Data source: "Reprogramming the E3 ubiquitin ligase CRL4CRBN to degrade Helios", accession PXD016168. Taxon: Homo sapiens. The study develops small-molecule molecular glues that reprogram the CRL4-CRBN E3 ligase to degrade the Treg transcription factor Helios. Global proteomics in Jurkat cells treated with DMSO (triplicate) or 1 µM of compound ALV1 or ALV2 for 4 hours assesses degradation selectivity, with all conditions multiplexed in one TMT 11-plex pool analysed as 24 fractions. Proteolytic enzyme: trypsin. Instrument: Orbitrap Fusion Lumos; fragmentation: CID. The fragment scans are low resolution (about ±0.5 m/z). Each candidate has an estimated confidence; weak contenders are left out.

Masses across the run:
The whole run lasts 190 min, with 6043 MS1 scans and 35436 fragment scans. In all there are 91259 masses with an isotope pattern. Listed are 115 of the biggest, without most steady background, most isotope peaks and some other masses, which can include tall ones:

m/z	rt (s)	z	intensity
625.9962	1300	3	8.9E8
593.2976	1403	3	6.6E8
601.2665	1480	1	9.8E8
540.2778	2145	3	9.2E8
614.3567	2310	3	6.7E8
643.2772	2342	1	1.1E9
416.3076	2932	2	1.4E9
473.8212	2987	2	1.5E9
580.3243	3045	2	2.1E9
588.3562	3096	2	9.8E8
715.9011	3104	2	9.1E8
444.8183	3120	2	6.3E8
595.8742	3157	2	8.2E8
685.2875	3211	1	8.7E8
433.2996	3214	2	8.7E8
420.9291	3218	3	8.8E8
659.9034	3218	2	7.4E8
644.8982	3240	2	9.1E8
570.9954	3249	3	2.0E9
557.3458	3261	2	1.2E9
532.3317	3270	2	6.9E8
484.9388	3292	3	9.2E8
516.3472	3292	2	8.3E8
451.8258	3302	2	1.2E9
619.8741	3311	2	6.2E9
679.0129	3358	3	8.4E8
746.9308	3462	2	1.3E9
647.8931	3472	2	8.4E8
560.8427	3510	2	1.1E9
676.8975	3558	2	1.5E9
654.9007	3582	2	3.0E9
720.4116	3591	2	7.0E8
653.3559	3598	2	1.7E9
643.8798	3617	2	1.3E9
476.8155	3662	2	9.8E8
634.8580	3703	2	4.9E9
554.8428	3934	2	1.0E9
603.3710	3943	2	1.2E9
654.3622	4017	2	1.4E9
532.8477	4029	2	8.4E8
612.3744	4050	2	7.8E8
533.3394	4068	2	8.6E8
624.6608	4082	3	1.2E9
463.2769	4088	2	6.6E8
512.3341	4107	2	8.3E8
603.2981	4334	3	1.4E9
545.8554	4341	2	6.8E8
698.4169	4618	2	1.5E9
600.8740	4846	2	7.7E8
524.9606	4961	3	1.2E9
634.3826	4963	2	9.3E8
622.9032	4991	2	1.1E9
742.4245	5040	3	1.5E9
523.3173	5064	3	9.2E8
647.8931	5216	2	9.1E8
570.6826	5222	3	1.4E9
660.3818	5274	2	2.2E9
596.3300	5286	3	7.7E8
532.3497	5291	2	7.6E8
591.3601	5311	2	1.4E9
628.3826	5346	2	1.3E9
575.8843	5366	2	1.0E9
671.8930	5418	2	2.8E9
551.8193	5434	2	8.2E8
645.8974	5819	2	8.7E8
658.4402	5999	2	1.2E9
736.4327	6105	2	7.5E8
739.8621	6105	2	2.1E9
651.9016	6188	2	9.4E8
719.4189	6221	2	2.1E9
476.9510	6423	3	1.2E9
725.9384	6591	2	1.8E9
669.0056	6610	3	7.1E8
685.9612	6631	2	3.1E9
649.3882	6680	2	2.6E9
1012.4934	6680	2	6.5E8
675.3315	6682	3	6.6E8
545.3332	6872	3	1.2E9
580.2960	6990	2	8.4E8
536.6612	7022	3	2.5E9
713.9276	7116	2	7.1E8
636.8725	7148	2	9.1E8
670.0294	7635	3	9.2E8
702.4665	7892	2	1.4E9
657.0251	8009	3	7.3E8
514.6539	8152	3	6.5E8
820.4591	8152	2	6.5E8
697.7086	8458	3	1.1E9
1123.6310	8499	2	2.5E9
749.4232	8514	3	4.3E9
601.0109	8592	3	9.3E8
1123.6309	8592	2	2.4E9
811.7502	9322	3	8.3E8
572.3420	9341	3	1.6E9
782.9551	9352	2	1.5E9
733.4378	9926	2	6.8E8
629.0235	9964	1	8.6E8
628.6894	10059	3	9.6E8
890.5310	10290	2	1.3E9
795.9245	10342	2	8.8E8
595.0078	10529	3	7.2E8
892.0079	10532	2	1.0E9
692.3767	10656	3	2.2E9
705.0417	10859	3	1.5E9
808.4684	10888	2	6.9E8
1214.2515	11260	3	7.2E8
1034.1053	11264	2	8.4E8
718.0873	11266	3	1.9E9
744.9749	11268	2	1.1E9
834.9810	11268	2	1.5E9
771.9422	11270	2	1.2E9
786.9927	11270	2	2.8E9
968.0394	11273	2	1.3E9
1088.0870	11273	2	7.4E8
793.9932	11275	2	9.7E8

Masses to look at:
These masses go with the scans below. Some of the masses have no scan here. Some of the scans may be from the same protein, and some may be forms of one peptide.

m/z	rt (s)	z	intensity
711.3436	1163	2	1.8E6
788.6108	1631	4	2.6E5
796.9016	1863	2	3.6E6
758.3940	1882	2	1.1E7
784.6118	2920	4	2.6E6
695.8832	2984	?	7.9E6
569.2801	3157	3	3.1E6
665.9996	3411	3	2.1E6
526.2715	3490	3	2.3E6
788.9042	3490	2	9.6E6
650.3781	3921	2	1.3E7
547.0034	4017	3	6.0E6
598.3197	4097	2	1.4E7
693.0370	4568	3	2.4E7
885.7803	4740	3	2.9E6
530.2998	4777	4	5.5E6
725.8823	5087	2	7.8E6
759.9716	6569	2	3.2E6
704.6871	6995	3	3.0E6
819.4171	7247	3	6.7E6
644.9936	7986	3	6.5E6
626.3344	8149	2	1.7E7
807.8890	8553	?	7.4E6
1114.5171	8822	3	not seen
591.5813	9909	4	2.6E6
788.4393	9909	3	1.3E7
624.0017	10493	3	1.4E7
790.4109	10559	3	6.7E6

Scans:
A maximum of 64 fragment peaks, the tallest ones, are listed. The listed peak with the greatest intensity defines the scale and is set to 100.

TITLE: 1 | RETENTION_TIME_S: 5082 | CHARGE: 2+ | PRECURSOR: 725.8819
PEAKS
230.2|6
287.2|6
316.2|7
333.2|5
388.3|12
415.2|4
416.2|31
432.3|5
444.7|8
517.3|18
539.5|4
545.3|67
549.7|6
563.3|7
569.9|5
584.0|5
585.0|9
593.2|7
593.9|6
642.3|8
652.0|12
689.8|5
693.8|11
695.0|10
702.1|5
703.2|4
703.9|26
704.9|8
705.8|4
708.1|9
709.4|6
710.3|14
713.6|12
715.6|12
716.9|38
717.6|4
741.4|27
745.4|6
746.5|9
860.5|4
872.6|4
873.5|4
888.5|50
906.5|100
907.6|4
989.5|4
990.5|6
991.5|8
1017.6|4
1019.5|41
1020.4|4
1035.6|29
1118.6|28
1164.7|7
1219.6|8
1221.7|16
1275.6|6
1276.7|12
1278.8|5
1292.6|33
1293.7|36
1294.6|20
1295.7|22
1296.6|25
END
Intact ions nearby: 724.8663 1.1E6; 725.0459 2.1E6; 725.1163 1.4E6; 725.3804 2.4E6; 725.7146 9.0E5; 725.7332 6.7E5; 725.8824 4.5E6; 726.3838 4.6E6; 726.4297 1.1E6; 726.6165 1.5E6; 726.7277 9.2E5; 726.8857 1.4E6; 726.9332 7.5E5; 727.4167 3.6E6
Ranking:
1. [TMT6plex]-GEEPVFMVTGR [99%]
From: RNA-binding protein MEX3A (MEX3A, A1L020)
Annotated peaks: y3 at 333.2 | y4 at 432.3 | y5 at 563.3 | y6 at 710.3 | y8 at 906.5 | y9 at 1035.6 | y10 at 1164.7 | b1 at 287.2 | b2 at 416.2 | b3 at 545.3 | b4 at 642.3 | b5 at 741.4 | b6 at 888.5 | b7 at 1019.5 | b8 at 1118.6 | b9 at 1219.6 | b10 at 1276.7 | y3-NH3 at 316.2 | y4-NH3 at 415.2 | y8-H2O++ at 444.7 | y9-H2O at 1017.6 | a2 at 388.3 | a3 at 517.3 | a6 at 860.5 | a7 at 991.5 | precursor-H2O++ at 716.9 | y8 M+1 at 907.6 | b7 M+1 at 1020.4

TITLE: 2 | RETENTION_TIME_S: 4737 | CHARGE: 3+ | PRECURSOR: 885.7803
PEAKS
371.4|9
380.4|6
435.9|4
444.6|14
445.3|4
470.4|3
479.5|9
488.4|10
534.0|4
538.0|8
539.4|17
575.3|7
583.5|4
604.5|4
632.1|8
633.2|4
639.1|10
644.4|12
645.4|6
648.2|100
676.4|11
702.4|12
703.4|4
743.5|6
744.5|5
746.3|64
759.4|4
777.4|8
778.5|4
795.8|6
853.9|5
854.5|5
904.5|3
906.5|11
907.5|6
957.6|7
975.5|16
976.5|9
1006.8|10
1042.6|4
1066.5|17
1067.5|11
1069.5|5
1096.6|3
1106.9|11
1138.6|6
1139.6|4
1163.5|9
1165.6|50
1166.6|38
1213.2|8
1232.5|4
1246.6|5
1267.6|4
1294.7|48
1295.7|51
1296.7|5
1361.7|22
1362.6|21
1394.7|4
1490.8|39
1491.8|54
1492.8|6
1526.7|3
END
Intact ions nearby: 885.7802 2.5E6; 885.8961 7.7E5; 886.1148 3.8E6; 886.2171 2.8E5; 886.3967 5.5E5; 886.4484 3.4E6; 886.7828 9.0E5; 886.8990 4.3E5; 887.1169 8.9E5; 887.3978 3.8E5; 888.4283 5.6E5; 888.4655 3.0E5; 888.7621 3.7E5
Ranking:
1. [TMT6plex]-GSSNTTEC[Carbamidomethyl]VPVPTSEHVAEIVGR [99%]
From: RNA-binding protein MEX3A (MEX3A, A1L020)
Annotated peaks: y6 at 644.4 | y7 at 743.5 | y10 at 1096.6 | y12 at 1294.7 | y12++ at 648.2 | y14 at 1490.8 | y14++ at 746.3 | y15++ at 795.8 | b4 at 575.3 | b5 at 676.4 | b6 at 777.4 | b7 at 906.5 | b8 at 1066.5 | b9 at 1165.6 | b11 at 1361.7 | b17++ at 1006.8 | b19++ at 1106.9 | b20++ at 1163.5 | b6-H2O at 759.4 | y6 M+1 at 645.4 | b6 M+1 at 778.5 | b7 M+1 at 907.5 | b8 M+1 at 1067.5 | b9 M+1 at 1166.6 | b11 M+1 at 1362.6

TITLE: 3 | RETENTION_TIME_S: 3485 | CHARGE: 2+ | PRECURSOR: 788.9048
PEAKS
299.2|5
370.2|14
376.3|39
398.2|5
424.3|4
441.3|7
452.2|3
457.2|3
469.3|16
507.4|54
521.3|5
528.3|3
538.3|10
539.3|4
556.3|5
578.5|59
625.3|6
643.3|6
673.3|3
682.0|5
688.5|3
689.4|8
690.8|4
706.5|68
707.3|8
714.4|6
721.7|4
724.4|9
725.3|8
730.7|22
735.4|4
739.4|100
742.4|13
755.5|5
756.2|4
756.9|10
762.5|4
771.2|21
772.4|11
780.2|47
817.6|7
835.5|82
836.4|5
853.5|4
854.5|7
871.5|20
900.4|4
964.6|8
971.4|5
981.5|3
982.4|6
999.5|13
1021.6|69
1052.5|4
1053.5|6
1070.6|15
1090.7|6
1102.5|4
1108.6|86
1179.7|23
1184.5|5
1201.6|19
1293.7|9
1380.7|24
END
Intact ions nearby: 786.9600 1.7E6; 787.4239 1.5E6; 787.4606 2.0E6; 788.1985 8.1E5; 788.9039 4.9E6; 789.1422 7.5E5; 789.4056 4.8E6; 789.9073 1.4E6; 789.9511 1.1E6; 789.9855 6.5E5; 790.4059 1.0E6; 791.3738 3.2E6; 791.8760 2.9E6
Ranking:
1. VPSNASWEQAMK[TMT6plex] [99%]
From: Pre-mRNA-processing factor 40 homolog A (PRPF40A, O75400) (or a close relative)
Annotated peaks: y1 at 376.3 | y2 at 507.4 | y3 at 578.5 | y4 at 706.5 | y5 at 835.5 | y6 at 1021.6 | y7 at 1108.6 | y8 at 1179.7 | y9 at 1293.7 | y10 at 1380.7 | y11++ at 739.4 | b4 at 398.2 | b5 at 469.3 | b6 at 556.3 | b7 at 742.4 | b8 at 871.5 | b9 at 999.5 | b10 at 1070.6 | b11 at 1201.6 | y4-H2O at 688.5 | y4-NH3 at 689.4 | y5-H2O at 817.6 | y7-H2O at 1090.7 | y11-H2O++ at 730.7 | b5-NH3 at 452.2 | b6-H2O at 538.3 | b7-H2O at 724.4 | b8-H2O at 853.5 | b8-NH3 at 854.5 | b9-H2O at 981.5 | b9-NH3 at 982.4 | b10-H2O at 1052.5 | b10-NH3 at 1053.5 | b11-NH3 at 1184.5 | a4 at 370.2 | a5 at 441.3 | a6 at 528.3 | a7 at 714.4 | precursor-H2O++ at 780.2 | y4 M+1 at 707.3 | y5 M+1 at 836.4

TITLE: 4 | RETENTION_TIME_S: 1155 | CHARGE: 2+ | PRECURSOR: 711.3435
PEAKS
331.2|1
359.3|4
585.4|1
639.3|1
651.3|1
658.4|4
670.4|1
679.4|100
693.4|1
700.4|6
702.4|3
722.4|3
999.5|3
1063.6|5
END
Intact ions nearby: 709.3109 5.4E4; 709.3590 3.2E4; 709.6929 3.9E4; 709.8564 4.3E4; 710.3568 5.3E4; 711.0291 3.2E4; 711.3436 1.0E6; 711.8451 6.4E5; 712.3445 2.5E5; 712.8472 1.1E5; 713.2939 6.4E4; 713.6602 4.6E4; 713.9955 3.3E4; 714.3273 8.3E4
Ranking:
1. [TMT6plex]-EPEDM[Oxidation]ITGER [90%]
From: Protein furry homolog-like (FRYL, O94915) (or a close relative)
Annotated peaks: y6 at 722.4 | y9 at 1063.6 | b1 at 359.3 | b3 at 585.4 | b4 at 700.4 | a1 at 331.2 | precursor-H2O++ at 702.4

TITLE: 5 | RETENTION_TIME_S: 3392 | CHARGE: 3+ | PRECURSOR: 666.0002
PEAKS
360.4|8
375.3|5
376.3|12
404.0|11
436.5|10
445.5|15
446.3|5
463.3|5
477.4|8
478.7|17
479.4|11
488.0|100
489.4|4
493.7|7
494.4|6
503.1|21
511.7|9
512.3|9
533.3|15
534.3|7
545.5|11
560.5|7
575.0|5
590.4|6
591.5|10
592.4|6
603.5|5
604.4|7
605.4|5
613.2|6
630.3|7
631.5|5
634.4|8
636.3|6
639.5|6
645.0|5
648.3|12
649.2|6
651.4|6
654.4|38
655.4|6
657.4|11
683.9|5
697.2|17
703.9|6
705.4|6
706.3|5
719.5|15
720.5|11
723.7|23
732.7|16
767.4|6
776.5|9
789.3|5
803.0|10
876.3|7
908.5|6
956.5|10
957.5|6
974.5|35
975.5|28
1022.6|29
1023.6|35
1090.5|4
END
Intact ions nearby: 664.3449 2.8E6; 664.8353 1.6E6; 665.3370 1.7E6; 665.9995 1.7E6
Ranking:
1. [TMT6plex]-TFLQSTDPGDTASAEAR [99%]
From: Zinc finger protein Aiolos (IKZF3, Q9UKT9)
Annotated peaks: y3 at 375.3 | y5 at 533.3 | y6 at 604.4 | y7 at 705.4 | y10 at 974.5 | y10++ at 488.0 | y11++ at 545.5 | y13++ at 639.5 | b3 at 591.5 | b4 at 719.5 | b5++ at 404.0 | b7 at 1022.6 | b8++ at 560.5 | b11++ at 697.2 | b12++ at 732.7 | y10-H2O at 956.5 | y5 M+1 at 534.3

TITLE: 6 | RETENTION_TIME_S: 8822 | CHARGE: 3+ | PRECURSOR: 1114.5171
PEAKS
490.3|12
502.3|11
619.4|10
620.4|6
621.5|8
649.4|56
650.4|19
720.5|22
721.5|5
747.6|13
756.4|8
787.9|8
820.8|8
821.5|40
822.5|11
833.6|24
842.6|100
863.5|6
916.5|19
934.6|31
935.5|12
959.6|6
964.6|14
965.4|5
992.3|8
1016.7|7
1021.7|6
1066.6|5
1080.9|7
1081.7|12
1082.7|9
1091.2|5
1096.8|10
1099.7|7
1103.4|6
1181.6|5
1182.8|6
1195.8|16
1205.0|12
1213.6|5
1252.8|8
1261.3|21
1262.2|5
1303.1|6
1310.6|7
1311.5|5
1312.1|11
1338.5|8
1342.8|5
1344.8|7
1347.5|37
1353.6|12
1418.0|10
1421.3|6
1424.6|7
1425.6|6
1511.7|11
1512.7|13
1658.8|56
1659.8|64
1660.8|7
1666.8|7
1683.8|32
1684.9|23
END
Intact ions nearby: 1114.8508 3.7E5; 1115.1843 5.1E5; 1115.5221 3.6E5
Ranking:
1. [TMT6plex]-SNAFPSTSC[Carbamidomethyl]ENSFPEDC[Carbamidomethyl]TFLTTENK[TMT6plex] [99%]
From: Histone-lysine N-methyltransferase SETDB2 (SETDB2, Q96T68)
Annotated peaks: y2 at 490.3 | y3 at 619.4 | y4 at 720.5 | y5 at 821.5 | y7 at 1081.7 | y8 at 1182.8 | y9 at 1342.8 | y12 at 1683.8 | y12++ at 842.6 | y14++ at 959.6 | y15++ at 1016.7 | y21++ at 1347.5 | b3 at 502.3 | b4 at 649.4 | b8 at 1021.7 | b9 at 1181.6 | b10 at 1310.6 | b11 at 1424.6 | b12 at 1511.7 | b12++ at 756.4 | b13 at 1658.8 | b20++ at 1261.3 | y12-NH3 at 1666.8 | b12-H2O++ at 747.6 | a4 at 621.5 | b6 or y12-H2O++ at 833.6 | y6 or b7 at 934.6 | y18-H2O++ or b19-H2O++ at 1195.8 | y18++ or b19++ at 1205.0 | y3 M+1 at 620.4 | b4 M+1 at 650.4 | y4 M+1 at 721.5 | y5 M+1 at 822.5 | y7 M+1 at 1082.7 | b10 M+1 at 1311.5 | b11 M+1 at 1425.6 | b13 M+1 at 1659.8 | y12 M+1 at 1684.9

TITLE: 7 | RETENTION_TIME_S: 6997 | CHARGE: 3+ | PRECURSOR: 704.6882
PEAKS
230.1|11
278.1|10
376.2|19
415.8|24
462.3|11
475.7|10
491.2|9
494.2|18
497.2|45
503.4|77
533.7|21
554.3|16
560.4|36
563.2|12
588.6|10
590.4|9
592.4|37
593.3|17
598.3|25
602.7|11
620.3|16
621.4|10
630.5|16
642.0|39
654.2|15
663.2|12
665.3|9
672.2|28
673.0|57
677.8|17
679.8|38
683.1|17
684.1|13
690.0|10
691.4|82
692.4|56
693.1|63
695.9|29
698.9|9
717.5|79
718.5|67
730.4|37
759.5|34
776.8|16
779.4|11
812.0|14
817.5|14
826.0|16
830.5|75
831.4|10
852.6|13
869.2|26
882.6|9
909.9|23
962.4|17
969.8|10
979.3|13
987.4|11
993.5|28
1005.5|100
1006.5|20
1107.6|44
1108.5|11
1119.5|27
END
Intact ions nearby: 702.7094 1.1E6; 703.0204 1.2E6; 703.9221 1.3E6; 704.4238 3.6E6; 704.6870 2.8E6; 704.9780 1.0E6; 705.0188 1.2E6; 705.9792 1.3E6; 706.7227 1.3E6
Ranking:
1. [TMT6plex]-LSTVEAYNPETDTWTR [99%]
From: Kelch-like protein 18 (KLHL18, O94889)
Annotated peaks: y3 at 462.3 | y4 at 563.2 | y6 at 779.4 | y8 at 1005.5 | y9 at 1119.5 | y9++ at 560.4 | y10++ at 642.0 | b4 at 630.5 | b5 at 759.5 | b6 at 830.5 | b7 at 993.5 | b8 at 1107.6 | b8++ at 554.3 | b13++ at 826.0 | b15++ at 969.8 | a3 or y8++ at 503.4 | precursor-H2O+++ at 698.9 | b6 M+1 at 831.4 | y8 M+1 at 1006.5 | b8 M+1 at 1108.5

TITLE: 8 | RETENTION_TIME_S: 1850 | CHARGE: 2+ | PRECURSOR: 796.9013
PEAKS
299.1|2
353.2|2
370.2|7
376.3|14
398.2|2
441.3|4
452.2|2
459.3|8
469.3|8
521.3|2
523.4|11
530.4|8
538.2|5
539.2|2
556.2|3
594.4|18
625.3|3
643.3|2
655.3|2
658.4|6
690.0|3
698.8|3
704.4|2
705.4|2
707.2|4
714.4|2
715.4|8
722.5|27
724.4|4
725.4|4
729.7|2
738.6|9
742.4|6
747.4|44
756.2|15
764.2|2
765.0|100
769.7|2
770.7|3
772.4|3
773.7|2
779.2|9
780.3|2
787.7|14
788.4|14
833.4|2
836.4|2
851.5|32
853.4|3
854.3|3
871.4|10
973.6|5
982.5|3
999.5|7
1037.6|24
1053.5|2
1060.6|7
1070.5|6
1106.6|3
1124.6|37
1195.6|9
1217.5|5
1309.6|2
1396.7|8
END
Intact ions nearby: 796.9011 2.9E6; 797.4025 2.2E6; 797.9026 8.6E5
Relative to scan 3, the neutral mass is about 15.99 Da heavier. Shared peaks include scan 3's b4, b5, b6, b7, b8, b9, b10 and y1. Shifted by that mass: that scan's b11 to 1217.5, y2 to 523.4, y3 to 594.4, y4 to 722.5, y5 to 851.5.
Ranking:
1. VPSNASWEQAM[Oxidation]K[TMT6plex] [99%]
From: Pre-mRNA-processing factor 40 homolog A (PRPF40A, O75400) (or a close relative)
Annotated peaks: y1 at 376.3 | y2 at 523.4 | y3 at 594.4 | y4 at 722.5 | y5 at 851.5 | y6 at 1037.6 | y7 at 1124.6 | y8 at 1195.6 | y9 at 1309.6 | y9++ at 655.3 | y10 at 1396.7 | y10++ at 698.8 | y11++ at 747.4 | b4 at 398.2 | b5 at 469.3 | b6 at 556.2 | b7 at 742.4 | b8 at 871.4 | b9 at 999.5 | b10 at 1070.5 | b11 at 1217.5 | y4-H2O at 704.4 | y4-NH3 at 705.4 | y5-H2O at 833.4 | y7-H2O at 1106.6 | y11-H2O++ at 738.6 | b5-NH3 at 452.2 | b6-H2O at 538.2 | b7-H2O at 724.4 | b8-H2O at 853.4 | b9-NH3 at 982.5 | b10-NH3 at 1053.5 | a4 at 370.2 | a5 at 441.3 | precursor-H2O++ at 787.7

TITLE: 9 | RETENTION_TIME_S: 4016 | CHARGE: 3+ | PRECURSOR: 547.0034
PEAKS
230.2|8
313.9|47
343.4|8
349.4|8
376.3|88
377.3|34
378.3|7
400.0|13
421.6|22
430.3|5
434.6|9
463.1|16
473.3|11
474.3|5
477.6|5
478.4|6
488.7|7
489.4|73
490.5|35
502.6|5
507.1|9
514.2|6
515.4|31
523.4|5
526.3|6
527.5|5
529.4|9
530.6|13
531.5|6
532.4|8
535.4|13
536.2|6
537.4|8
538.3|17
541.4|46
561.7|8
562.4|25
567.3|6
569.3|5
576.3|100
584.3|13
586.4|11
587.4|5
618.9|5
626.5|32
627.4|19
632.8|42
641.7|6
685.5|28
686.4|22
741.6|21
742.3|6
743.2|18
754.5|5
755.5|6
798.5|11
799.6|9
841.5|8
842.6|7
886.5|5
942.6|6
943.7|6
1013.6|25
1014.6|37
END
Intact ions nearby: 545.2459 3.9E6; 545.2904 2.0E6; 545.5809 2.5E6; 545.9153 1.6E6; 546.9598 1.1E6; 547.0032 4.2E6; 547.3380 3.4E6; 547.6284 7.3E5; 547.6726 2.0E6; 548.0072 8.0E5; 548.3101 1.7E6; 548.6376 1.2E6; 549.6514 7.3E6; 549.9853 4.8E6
Ranking:
1. [TMT6plex]-QDIVLSGAHIK[TMT6plex] [99%]
From: Kinesin-like protein KIF1B (KIF1B, O60333)
Annotated peaks: y1 at 376.3 | y2 at 489.4 | y3 at 626.5 | y3++ at 313.9 | y4++ at 349.4 | y5 at 754.5 | y6 at 841.5 | y6++ at 421.6 | y9++ at 584.3 | b2 at 473.3 | b3 at 586.4 | b4 at 685.5 | b4++ at 343.4 | b5 at 798.5 | b5++ at 400.0 | b7 at 942.6 | b8 at 1013.6 | b9++ at 576.3 | b10++ at 632.8 | b3-NH3 at 569.3 | b7-H2O++ at 463.1 | b3 M+1 at 587.4

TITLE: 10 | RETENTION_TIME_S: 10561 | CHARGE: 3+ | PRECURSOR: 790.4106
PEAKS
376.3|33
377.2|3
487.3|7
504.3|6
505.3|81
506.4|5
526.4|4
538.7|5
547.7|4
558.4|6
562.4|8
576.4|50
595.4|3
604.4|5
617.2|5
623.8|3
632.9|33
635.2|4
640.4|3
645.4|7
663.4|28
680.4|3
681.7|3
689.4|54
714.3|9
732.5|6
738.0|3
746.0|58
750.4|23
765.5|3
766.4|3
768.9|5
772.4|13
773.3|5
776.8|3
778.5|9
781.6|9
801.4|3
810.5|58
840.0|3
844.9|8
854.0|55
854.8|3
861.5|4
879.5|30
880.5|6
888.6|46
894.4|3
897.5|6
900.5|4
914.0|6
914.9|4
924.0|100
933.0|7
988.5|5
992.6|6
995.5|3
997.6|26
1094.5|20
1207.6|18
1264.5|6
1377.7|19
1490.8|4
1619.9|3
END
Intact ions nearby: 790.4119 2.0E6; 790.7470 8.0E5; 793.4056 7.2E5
Ranking:
1. [TMT6plex]-M[Oxidation]EEDGSTVLGLLESSAEK[TMT6plex] [99%]
From: Transforming acidic coiled-coil-containing protein 1 (TACC1, O75410)
Annotated peaks: y1 at 376.3 | y2 at 505.3 | y3 at 576.4 | y4 at 663.4 | y5 at 750.4 | y6 at 879.5 | y7 at 992.6 | b1 at 377.2 | b3 at 635.2 | b6 at 894.4 | b7 at 995.5 | b8 at 1094.5 | b9 at 1207.6 | b9++ at 604.4 | b10 at 1264.5 | b10++ at 632.9 | b11 at 1377.7 | b11++ at 689.4 | b12 at 1490.8 | b12++ at 746.0 | b14++ at 854.0 | b15++ at 897.5 | y2-H2O at 487.3 | y3-H2O at 558.4 | y4-H2O at 645.4 | y6-H2O at 861.5 | b3-H2O at 617.2 | b9-H2O++ at 595.4 | b10-H2O++ at 623.8 | b11-H2O++ at 680.4 | b15-H2O++ at 888.6 | y14++ or b13++ at 810.5 | y6 M+1 at 880.5

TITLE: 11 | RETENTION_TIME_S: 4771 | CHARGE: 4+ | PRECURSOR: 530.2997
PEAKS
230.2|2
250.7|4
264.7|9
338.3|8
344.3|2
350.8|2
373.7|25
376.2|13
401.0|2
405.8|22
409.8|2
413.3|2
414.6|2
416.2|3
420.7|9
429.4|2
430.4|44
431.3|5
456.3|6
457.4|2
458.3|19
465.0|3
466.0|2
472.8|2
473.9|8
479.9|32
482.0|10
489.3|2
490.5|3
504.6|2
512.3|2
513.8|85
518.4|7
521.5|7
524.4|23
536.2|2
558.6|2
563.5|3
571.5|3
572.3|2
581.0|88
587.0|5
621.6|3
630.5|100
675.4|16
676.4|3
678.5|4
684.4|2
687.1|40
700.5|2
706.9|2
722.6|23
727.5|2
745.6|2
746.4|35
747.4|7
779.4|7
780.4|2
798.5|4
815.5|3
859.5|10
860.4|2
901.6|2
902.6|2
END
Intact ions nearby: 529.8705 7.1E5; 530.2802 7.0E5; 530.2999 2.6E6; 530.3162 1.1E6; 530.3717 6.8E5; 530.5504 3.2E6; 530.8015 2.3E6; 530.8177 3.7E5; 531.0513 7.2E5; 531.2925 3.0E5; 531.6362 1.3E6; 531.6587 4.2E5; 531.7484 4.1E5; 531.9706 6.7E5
Ranking:
1. [TMT6plex]-GGSPFAIVITQQHQIHR [99%]
From: Nuclear receptor coactivator 5 (NCOA5, Q9HCD5)
Annotated peaks: y7++ at 473.9 | y8++ at 524.4 | y9++ at 581.0 | y10++ at 630.5 | y10+++ at 420.7 | y11++ at 687.1 | y11+++ at 458.3 | y12++ at 722.6 | y12+++ at 482.0 | b4++ at 264.7 | b5 at 675.4 | b5++ at 338.3 | b6 at 746.4 | b6++ at 373.7 | b7 at 859.5 | b7++ at 430.4 | b8++ at 479.9 | b3-H2O at 413.3 | b5 M+1 at 676.4 | b6 M+1 at 747.4 | b7 M+1 at 860.4

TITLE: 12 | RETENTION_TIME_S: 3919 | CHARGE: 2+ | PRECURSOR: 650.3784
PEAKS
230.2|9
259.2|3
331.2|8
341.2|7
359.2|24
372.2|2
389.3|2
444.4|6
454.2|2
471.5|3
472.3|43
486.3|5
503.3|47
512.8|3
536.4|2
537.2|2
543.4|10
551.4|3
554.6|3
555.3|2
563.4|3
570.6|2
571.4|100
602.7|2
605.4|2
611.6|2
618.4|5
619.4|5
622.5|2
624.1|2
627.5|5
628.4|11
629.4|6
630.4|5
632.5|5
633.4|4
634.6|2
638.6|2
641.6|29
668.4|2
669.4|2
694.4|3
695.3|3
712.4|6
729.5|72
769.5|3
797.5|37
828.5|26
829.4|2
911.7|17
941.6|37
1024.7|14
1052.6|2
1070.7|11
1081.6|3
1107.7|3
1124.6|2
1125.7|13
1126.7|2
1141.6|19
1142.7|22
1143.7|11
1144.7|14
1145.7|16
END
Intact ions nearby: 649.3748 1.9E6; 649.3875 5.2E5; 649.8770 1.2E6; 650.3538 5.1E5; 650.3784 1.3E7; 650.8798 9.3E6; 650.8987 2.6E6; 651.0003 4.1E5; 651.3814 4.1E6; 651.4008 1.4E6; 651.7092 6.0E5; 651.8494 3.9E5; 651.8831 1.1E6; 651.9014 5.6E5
Ranking:
1. [TMT6plex]-ELVPENLTR [99%]
From: Unconventional myosin-VIIb (MYO7B, Q6PIF6)
Annotated peaks: y3 at 389.3 | y4 at 503.3 | y5 at 632.5 | y6 at 729.5 | y7 at 828.5 | y8 at 941.6 | y8++ at 471.5 | b1 at 359.2 | b2 at 472.3 | b3 at 571.4 | b4 at 668.4 | b5 at 797.5 | b6 at 911.7 | b7 at 1024.7 | b8 at 1125.7 | y2-NH3 at 259.2 | y4-NH3 at 486.3 | y6-NH3 at 712.4 | b8-H2O at 1107.7 | a1 at 331.2 | a2 at 444.4 | a3 at 543.4 | a5 at 769.5 | precursor-H2O++ at 641.6 | y7 M+1 at 829.4 | b8 M+1 at 1126.7

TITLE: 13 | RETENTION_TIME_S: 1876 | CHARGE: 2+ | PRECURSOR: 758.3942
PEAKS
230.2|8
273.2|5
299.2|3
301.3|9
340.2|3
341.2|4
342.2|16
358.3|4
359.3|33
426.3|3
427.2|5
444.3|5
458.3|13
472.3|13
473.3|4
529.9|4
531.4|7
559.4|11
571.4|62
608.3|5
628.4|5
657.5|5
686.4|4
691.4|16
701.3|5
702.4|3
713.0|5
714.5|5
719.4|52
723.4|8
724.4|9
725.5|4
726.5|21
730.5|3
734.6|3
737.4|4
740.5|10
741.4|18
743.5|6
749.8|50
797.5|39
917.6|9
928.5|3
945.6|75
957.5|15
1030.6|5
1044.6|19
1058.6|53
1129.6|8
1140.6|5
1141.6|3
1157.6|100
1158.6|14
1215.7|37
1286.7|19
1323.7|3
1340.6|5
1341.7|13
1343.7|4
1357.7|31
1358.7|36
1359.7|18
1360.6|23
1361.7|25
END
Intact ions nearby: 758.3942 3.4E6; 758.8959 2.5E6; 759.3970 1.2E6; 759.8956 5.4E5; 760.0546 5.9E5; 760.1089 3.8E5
Ranking:
1. [TMT6plex]-AGNSC[Carbamidomethyl]PELVPSR [99%]
From: Transforming acidic coiled-coil-containing protein 1 (TACC1, O75410)
Annotated peaks: y3 at 359.3 | y4 at 458.3 | y5 at 571.4 | y7 at 797.5 | y8 at 957.5 | y9 at 1044.6 | y10 at 1158.6 | y11 at 1215.7 | y11++ at 608.3 | b1 at 301.3 | b2 at 358.3 | b3 at 472.3 | b4 at 559.4 | b5 at 719.4 | b7 at 945.6 | b8 at 1058.6 | b9 at 1157.6 | b11 at 1341.7 | y3-NH3 at 342.2 | b2-H2O at 340.2 | b5-H2O at 701.3 | b7-NH3 at 928.5 | b11-H2O at 1323.7 | a1 at 273.2 | a3 at 444.3 | a4 at 531.4 | a5 at 691.4 | a7 at 917.6 | a8 at 1030.6 | a9 at 1129.6 | precursor-H2O++ at 749.8 | b3 M+1 at 473.3

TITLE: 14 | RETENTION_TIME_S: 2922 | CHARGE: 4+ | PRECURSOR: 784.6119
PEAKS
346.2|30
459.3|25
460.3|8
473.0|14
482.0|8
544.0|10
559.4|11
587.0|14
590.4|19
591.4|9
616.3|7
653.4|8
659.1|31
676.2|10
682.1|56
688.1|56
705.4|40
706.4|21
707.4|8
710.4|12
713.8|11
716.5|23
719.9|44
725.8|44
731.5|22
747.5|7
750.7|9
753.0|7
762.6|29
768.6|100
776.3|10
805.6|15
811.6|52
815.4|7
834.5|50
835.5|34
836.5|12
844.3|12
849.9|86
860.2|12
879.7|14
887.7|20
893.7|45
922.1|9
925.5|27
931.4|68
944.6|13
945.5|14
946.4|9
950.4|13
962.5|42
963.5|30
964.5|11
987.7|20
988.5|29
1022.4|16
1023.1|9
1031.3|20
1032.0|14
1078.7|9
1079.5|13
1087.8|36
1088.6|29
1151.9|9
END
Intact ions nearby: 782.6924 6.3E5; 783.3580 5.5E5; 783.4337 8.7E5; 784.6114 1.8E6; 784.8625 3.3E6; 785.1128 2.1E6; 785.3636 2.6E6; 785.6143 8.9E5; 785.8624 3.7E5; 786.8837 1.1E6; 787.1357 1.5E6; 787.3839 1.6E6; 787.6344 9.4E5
Ranking:
1. LTDTSK[TMT6plex]DEENHEESESLQEDMLGNR [99%]
From: Cell division cycle and apoptosis regulator protein 1 (CCAR1, Q8IX12)
Annotated peaks: y3 at 346.2 | y4 at 459.3 | y5 at 590.4 | y6 at 705.4 | y7 at 834.5 | y8 at 962.5 | y8++ at 482.0 | y15++ at 887.7 | y16++ at 944.6 | b10++ at 682.1 | b11++ at 750.7 | b12++ at 815.4 | b12+++ at 544.0 | b13++ at 879.7 | b15++ at 987.7 | b16++ at 1031.3 | b17++ at 1087.8 | b18++ at 1151.9 | y8-NH3 at 945.5 | b17-H2O++ at 1078.7 | y4 M+1 at 460.3 | y5 M+1 at 591.4 | y6 M+1 at 706.4 | y7 M+1 at 835.5 | y8-NH3 M+1 at 946.4 | y8 M+1 at 963.5

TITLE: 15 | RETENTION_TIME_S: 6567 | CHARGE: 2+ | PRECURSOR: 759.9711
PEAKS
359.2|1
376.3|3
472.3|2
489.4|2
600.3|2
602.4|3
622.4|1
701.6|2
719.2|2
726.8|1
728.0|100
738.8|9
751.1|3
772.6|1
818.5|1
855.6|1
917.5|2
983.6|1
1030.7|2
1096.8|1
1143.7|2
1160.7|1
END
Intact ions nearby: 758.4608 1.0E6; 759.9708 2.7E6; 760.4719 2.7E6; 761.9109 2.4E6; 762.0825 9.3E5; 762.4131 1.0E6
Ranking:
1. [TMT6plex]-EIQM[Oxidation]AVLLK[TMT6plex] [90%]
From: Proteasome assembly chaperone 2 (PSMG2, Q969U7)
Annotated peaks: y1 at 376.3 | y2 at 489.4 | y3 at 602.4 | b5 at 818.5 | b6 at 917.5 | precursor-H2O++ at 751.1

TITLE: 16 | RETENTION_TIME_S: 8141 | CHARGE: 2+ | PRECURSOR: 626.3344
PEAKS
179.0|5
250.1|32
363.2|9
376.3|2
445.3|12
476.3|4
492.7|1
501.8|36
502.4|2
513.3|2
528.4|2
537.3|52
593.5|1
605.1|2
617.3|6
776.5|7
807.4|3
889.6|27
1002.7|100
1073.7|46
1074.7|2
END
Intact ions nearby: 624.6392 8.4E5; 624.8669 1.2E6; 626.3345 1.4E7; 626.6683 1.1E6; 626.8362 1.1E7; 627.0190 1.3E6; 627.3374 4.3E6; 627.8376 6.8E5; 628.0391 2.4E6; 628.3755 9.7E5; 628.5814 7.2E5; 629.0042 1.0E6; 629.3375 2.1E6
Ranking:
1. [TMT6plex]-NTPSFLIAC[Carbamidomethyl] [99%]
From: Signal recognition particle receptor subunit beta (SRPRB, Q9Y5M8)
Annotated peaks: y1 at 179.0 | y2 at 250.1 | y3 at 363.2 | y4 at 476.3 | y7 at 807.4 | b2 at 445.3 | b5 at 776.5 | b6 at 889.6 | b7 at 1002.7 | b8 at 1073.7 | precursor-H2O++ at 617.3 | b8 M+1 at 1074.7

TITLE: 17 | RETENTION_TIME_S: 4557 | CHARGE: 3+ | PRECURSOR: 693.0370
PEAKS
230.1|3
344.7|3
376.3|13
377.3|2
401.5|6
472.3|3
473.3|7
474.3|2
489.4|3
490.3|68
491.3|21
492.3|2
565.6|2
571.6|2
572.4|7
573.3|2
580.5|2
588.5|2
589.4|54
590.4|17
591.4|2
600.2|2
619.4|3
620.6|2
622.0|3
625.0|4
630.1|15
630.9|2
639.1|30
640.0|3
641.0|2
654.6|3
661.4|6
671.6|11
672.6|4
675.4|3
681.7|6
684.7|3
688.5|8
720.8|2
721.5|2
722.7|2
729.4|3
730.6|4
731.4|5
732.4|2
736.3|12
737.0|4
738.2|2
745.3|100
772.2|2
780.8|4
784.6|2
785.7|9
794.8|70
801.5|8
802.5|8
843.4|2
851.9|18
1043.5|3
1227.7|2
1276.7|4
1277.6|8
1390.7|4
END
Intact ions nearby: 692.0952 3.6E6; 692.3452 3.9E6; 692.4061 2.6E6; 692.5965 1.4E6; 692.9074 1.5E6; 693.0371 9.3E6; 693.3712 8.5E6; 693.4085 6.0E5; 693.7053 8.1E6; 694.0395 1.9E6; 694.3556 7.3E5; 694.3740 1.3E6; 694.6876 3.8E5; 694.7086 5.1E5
Ranking:
1. FDAERPVDC[Carbamidomethyl]SVIVVNK[TMT6plex] [90%]
From: Nuclear receptor coactivator 5 (NCOA5, Q9HCD5)
Annotated peaks: y1 at 376.3 | y2 at 490.3 | y3 at 589.4 | y4 at 688.5 | y4++ at 344.7 | y5 at 801.5 | b5 at 619.4 | b11 at 1276.7 | b11++ at 639.1 | b13++ at 745.3 | b14++ at 794.8 | y2-H2O at 472.3 | y2-NH3 at 473.3 | y3-NH3 at 572.4 | y4-NH3 at 671.6 | b11-H2O++ at 630.1 | b13-H2O++ or b13-NH3++ at 736.3 | b14-H2O++ or b14-NH3++ at 785.7 | y1 M+1 at 377.3 | y2-NH3 M+1 at 474.3 | y2 M+1 at 491.3 | y3-NH3 M+1 at 573.3 | y3 M+1 at 590.4 | y4-NH3 M+1 at 672.6

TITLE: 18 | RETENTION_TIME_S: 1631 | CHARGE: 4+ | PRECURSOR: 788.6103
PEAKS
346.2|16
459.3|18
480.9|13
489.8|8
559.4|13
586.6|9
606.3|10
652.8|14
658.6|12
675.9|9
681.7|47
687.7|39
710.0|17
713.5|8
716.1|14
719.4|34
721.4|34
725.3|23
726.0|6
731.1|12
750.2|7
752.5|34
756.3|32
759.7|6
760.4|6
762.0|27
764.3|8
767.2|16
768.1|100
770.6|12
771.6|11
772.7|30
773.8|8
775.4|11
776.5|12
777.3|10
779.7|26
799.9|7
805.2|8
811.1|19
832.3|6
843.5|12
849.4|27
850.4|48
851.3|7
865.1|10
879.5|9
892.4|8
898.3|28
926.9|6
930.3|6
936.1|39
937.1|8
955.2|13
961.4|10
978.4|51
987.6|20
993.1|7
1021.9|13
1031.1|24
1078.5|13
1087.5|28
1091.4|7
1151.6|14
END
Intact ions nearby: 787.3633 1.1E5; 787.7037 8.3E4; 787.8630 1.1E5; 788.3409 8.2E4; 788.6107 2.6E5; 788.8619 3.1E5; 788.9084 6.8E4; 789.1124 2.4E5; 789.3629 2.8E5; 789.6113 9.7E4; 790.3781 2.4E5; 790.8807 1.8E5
Compared with scan 14, the neutral mass is about 15.99 Da heavier. Recurring here: that scan's b13++, b15++, b16++, b17++, b18++, y3 and y4. Shifted by that mass, divided by the ion's charge: that scan's y5 to 606.3, y6 to 721.4, y7 to 850.4, y8 to 978.4, y8++ to 489.8.
Ranking:
1. LTDTSK[TMT6plex]DEENHEESESLQEDM[Oxidation]LGNR [99%]
From: Cell division cycle and apoptosis regulator protein 1 (CCAR1, Q8IX12)
Annotated peaks: y3 at 346.2 | y4 at 459.3 | y5 at 606.3 | y6 at 721.4 | y7 at 850.4 | y8 at 978.4 | y8++ at 489.8 | y9 at 1091.4 | y19+++ at 759.7 | b13++ at 879.5 | b15++ at 987.6 | b16++ at 1031.1 | b16+++ at 687.7 | b17++ at 1087.5 | b18++ at 1151.6 | b18+++ at 768.1 | y7-H2O at 832.3 | y8-NH3 at 961.4 | b17-H2O++ at 1078.5 | b10++ or b16-H2O+++ at 681.7 | y7 M+1 at 851.3

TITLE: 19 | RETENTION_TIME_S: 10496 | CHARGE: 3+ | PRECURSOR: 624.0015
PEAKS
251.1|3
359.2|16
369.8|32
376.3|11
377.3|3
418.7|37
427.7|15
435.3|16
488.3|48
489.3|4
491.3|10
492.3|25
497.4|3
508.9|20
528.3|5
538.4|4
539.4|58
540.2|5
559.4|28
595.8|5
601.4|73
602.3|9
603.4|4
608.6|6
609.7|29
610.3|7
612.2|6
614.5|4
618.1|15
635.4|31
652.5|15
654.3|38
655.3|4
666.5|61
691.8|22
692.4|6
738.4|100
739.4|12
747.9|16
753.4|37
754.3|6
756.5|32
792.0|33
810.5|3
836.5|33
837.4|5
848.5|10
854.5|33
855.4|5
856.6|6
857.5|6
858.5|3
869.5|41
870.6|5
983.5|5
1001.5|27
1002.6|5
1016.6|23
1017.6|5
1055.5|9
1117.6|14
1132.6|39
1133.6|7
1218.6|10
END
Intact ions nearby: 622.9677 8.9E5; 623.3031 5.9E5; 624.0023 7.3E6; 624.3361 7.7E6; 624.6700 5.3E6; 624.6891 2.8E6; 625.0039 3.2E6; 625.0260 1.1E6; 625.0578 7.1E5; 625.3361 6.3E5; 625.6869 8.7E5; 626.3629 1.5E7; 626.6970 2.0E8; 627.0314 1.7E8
Ranking:
1. [TMT6plex]-GFGYVTFMHLEALR [99%]
From: TNF receptor-associated factor 6 (TRAF6, Q9Y4K3)
Annotated peaks: y3 at 359.2 | y4 at 488.3 | y5 at 601.4 | y6 at 738.4 | y6++ at 369.8 | y7 at 869.5 | y7++ at 435.3 | y8 at 1016.6 | y8++ at 508.9 | y9 at 1117.6 | y9++ at 559.4 | b3 at 491.3 | b4 at 654.3 | b5 at 753.4 | b6 at 854.5 | b6++ at 427.7 | b7 at 1001.5 | b8 at 1132.6 | b9++ at 635.4 | b10++ at 691.8 | b11++ at 756.5 | b12++ at 792.0 | b13++ at 848.5 | b6-H2O at 836.5 | b7-H2O at 983.5 | b7-H2O++ at 492.3 | precursor-H2O+++ at 618.1 | y4 M+1 at 489.3 | y5 M+1 at 602.3 | b4 M+1 at 655.3 | y6 M+1 at 739.4 | b5 M+1 at 754.3 | b6-H2O M+1 at 837.4 | b6 M+1 at 855.4 | y7 M+1 at 870.6 | b7 M+1 at 1002.6 | y8 M+1 at 1017.6 | b8 M+1 at 1133.6

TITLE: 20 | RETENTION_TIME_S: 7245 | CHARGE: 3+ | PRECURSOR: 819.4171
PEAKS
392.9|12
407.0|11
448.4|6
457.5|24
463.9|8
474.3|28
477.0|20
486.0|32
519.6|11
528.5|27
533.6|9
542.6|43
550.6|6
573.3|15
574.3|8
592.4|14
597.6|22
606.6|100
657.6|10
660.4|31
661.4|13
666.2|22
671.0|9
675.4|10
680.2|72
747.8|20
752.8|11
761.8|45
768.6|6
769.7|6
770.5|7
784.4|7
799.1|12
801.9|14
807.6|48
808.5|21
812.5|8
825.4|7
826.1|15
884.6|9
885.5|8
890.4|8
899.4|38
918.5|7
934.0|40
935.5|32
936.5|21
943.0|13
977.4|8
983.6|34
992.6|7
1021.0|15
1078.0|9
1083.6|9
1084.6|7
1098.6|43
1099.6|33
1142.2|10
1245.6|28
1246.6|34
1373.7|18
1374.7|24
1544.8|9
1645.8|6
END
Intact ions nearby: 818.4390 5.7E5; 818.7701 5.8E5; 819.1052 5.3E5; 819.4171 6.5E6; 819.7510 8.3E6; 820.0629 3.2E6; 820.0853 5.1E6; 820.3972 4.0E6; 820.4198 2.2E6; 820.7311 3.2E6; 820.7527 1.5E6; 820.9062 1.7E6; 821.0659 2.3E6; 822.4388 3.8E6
Ranking:
1. [TMT6plex]-LAC[Carbamidomethyl]THTGIQFYQFSVGNQR [99%]
From: WD repeat-containing protein 7 (WDR7, Q9Y4E6)
Annotated peaks: y4 at 474.3 | y5 at 573.3 | y6 at 660.4 | y7 at 807.6 | y8 at 935.5 | y9 at 1098.6 | y10 at 1245.6 | y11 at 1373.7 | b4 at 675.4 | b5 at 812.5 | b5++ at 407.0 | b6++ at 457.5 | b7++ at 486.0 | b8 at 1083.6 | b8++ at 542.6 | b9++ at 606.6 | b10++ at 680.2 | b11++ at 761.8 | b12++ at 825.4 | b13++ at 899.4 | b16++ at 1021.0 | b17++ at 1078.0 | y8-NH3 at 918.5 | b9-H2O++ at 597.6 | b10-H2O++ at 671.0 | a5 at 784.4 | y6 M+1 at 661.4 | y7 M+1 at 808.5 | y8 M+1 at 936.5 | b8 M+1 at 1084.6 | y9 M+1 at 1099.6

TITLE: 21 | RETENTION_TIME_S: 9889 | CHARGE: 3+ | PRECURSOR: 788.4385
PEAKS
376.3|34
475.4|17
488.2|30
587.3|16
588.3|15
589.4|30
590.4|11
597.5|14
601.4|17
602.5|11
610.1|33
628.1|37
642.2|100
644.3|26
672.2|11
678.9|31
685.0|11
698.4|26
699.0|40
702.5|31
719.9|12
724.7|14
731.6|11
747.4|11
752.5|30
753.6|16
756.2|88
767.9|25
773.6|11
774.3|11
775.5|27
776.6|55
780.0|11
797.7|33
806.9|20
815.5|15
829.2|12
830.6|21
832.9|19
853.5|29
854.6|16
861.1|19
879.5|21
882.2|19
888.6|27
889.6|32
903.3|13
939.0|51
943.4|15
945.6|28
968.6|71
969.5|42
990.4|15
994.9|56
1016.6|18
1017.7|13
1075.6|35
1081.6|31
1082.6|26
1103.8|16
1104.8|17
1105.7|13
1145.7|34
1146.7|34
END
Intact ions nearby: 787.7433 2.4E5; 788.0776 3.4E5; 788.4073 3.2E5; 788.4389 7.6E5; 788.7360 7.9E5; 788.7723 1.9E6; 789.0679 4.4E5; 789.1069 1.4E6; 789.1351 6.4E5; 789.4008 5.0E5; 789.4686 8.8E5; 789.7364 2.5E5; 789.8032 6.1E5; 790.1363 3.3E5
Ranking:
1. [TMT6plex]-FGVLELQEHLDTYNVK[TMT6plex] [99%]
From: Protein furry homolog-like (FRYL, O94915)
Annotated peaks: y1 at 376.3 | y2 at 475.4 | y3 at 589.4 | y4 at 752.5 | y5 at 853.5 | y6 at 968.6 | y7 at 1081.6 | y8++ at 610.1 | b5 at 775.5 | b6 at 888.6 | b7 at 1016.6 | b8 at 1145.7 | b9++ at 642.2 | b10++ at 698.4 | b11++ at 756.2 | b15++ at 994.9 | y3 M+1 at 590.4 | y4 M+1 at 753.6 | y5 M+1 at 854.6 | y6 M+1 at 969.5 | b7 M+1 at 1017.7 | y7 M+1 at 1082.6

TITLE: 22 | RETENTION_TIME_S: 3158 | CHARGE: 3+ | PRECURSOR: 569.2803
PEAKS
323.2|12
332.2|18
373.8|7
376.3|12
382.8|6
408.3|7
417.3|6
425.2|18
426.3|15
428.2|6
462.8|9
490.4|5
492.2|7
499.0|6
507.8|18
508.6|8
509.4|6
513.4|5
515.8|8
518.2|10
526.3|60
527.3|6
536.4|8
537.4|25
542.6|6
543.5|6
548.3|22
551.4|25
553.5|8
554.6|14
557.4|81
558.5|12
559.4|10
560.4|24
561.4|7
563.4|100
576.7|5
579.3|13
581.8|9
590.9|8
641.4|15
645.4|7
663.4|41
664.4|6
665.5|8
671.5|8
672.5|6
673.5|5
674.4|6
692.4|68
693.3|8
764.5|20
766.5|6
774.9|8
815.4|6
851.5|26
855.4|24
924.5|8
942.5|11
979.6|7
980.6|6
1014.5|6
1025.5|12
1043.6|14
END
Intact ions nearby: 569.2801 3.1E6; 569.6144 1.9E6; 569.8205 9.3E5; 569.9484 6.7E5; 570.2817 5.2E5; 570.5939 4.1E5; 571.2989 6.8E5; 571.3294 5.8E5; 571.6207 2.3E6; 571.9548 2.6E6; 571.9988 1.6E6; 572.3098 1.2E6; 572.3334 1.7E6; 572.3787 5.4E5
Ranking:
1. [TMT6plex]-MMSLYSTHTYSR [99%]
From: Protein furry homolog-like (FRYL, O94915)
Annotated peaks: y3 at 425.2 | y4 at 526.3 | y5 at 663.4 | y5++ at 332.2 | y6 at 764.5 | y6++ at 382.8 | y7 at 851.5 | y8 at 1014.5 | y8++ at 507.8 | b2 at 492.2 | b3 at 579.3 | b4 at 692.4 | b5 at 855.4 | b6 at 942.5 | b7 at 1043.6 | b8++ at 590.9 | b9++ at 641.4 | b11++ at 766.5 | y3-NH3 at 408.3 | y5-H2O at 645.4 | y6-H2O++ at 373.8 | b4-H2O at 674.4 | b6-H2O at 924.5 | b6-H2O++ at 462.8 | b7-H2O at 1025.5 | b7-H2O++ at 513.4 | b8-H2O++ at 581.8 | a3 at 551.4 | precursor-H2O+++ at 563.4 | y4 M+1 at 527.3 | y5 M+1 at 664.4 | b4 M+1 at 693.3

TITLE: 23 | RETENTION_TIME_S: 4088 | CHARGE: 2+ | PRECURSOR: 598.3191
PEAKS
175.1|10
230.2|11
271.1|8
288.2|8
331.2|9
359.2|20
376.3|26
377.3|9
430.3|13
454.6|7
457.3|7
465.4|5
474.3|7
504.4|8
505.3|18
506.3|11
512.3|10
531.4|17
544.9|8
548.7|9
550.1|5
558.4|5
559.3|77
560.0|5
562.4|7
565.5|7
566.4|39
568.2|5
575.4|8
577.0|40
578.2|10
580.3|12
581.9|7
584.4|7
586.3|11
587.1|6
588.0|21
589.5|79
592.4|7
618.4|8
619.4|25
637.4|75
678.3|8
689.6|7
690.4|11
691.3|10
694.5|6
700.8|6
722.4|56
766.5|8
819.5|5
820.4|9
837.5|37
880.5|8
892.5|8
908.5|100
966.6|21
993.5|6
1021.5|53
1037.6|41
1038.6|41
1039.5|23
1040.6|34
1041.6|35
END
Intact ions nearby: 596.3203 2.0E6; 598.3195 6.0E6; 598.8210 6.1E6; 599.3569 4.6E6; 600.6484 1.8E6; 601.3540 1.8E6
Ranking:
1. [TMT6plex]-EAEYWLR [99%]
From: Phosphatidylinositol 4-kinase type 2-beta (PI4K2B, Q8TCG2)
Annotated peaks: y1 at 175.1 | y2 at 288.2 | y3 at 474.3 | y4 at 637.4 | y5 at 766.5 | y6 at 837.5 | b1 at 359.2 | b2 at 430.3 | b3 at 559.3 | b4 at 722.4 | b5 at 908.5 | b6 at 1021.5 | y3-NH3 at 457.3 | y4-H2O at 619.4 | y6-H2O at 819.5 | y6-NH3 at 820.4 | a1 at 331.2 | a3 at 531.4 | a4 at 694.5 | a5 at 880.5 | a6 at 993.5 | precursor-H2O++ at 589.5

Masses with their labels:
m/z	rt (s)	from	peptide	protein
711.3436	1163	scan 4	[TMT6plex]-EPEDM[Oxidation]ITGER	FRYL (or a close relative)
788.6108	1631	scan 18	LTDTSK[TMT6plex]DEENHEESESLQEDM[Oxidation]LGNR	CCAR1
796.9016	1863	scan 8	VPSNASWEQAM[Oxidation]K[TMT6plex]	PRPF40A (or a close relative)
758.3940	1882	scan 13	[TMT6plex]-AGNSC[Carbamidomethyl]PELVPSR	TACC1
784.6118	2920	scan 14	LTDTSK[TMT6plex]DEENHEESESLQEDMLGNR	CCAR1
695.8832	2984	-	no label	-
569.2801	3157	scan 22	[TMT6plex]-MMSLYSTHTYSR	FRYL
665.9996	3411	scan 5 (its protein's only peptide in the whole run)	[TMT6plex]-TFLQSTDPGDTASAEAR	IKZF3 (rests on one peptide)
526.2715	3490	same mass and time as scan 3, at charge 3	VPSNASWEQAMK[TMT6plex]	PRPF40A (or a close relative)
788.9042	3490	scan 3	VPSNASWEQAMK[TMT6plex]	PRPF40A (or a close relative)
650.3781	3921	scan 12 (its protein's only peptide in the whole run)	[TMT6plex]-ELVPENLTR	MYO7B (rests on one peptide)
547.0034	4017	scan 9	[TMT6plex]-QDIVLSGAHIK[TMT6plex]	KIF1B
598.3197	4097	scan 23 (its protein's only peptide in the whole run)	[TMT6plex]-EAEYWLR	PI4K2B (rests on one peptide)
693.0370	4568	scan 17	FDAERPVDC[Carbamidomethyl]SVIVVNK[TMT6plex]	NCOA5
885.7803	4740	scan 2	[TMT6plex]-GSSNTTEC[Carbamidomethyl]VPVPTSEHVAEIVGR	MEX3A
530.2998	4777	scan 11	[TMT6plex]-GGSPFAIVITQQHQIHR	NCOA5
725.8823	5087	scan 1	[TMT6plex]-GEEPVFMVTGR	MEX3A
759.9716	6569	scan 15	[TMT6plex]-EIQM[Oxidation]AVLLK[TMT6plex]	PSMG2
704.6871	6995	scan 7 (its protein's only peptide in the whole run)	[TMT6plex]-LSTVEAYNPETDTWTR	KLHL18 (rests on one peptide)
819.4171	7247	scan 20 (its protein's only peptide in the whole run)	[TMT6plex]-LAC[Carbamidomethyl]THTGIQFYQFSVGNQR	WDR7 (rests on one peptide)
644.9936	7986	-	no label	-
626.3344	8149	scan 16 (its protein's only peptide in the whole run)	[TMT6plex]-NTPSFLIAC[Carbamidomethyl]	SRPRB (rests on one peptide)
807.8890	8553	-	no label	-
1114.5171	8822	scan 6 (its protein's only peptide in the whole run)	[TMT6plex]-SNAFPSTSC[Carbamidomethyl]ENSFPEDC[Carbamidomethyl]TFLTTENK[TMT6plex]	SETDB2 (rests on one peptide)
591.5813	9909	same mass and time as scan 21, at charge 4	[TMT6plex]-FGVLELQEHLDTYNVK[TMT6plex]	FRYL
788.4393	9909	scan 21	[TMT6plex]-FGVLELQEHLDTYNVK[TMT6plex]	FRYL
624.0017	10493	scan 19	[TMT6plex]-GFGYVTFMHLEALR	TRAF6
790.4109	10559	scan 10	[TMT6plex]-M[Oxidation]EEDGSTVLGLLESSAEK[TMT6plex]	TACC1

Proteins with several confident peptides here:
- Scans 1 and 2: 2 peptides of RNA-binding protein MEX3A (MEX3A, A1L020). These scans cover residues 128-150 and 172-182 of its 520 residues.
- Scans 4, 21 and 22: 3 peptides of Protein furry homolog-like (FRYL, O94915). These scans cover residues 541-550, 2147-2158 and 2777-2792 of its 3013 residues. 1 of the peptides could also come from a close relative.
- Scans 10 and 13: 2 peptides of Transforming acidic coiled-coil-containing protein 1 (TACC1, O75410). These scans cover residues 215-226 and 563-580 of its 805 residues.
- Scans 11 and 17: 2 peptides of Nuclear receptor coactivator 5 (NCOA5, Q9HCD5). These scans cover residues 192-207 and 248-264 of its 579 residues.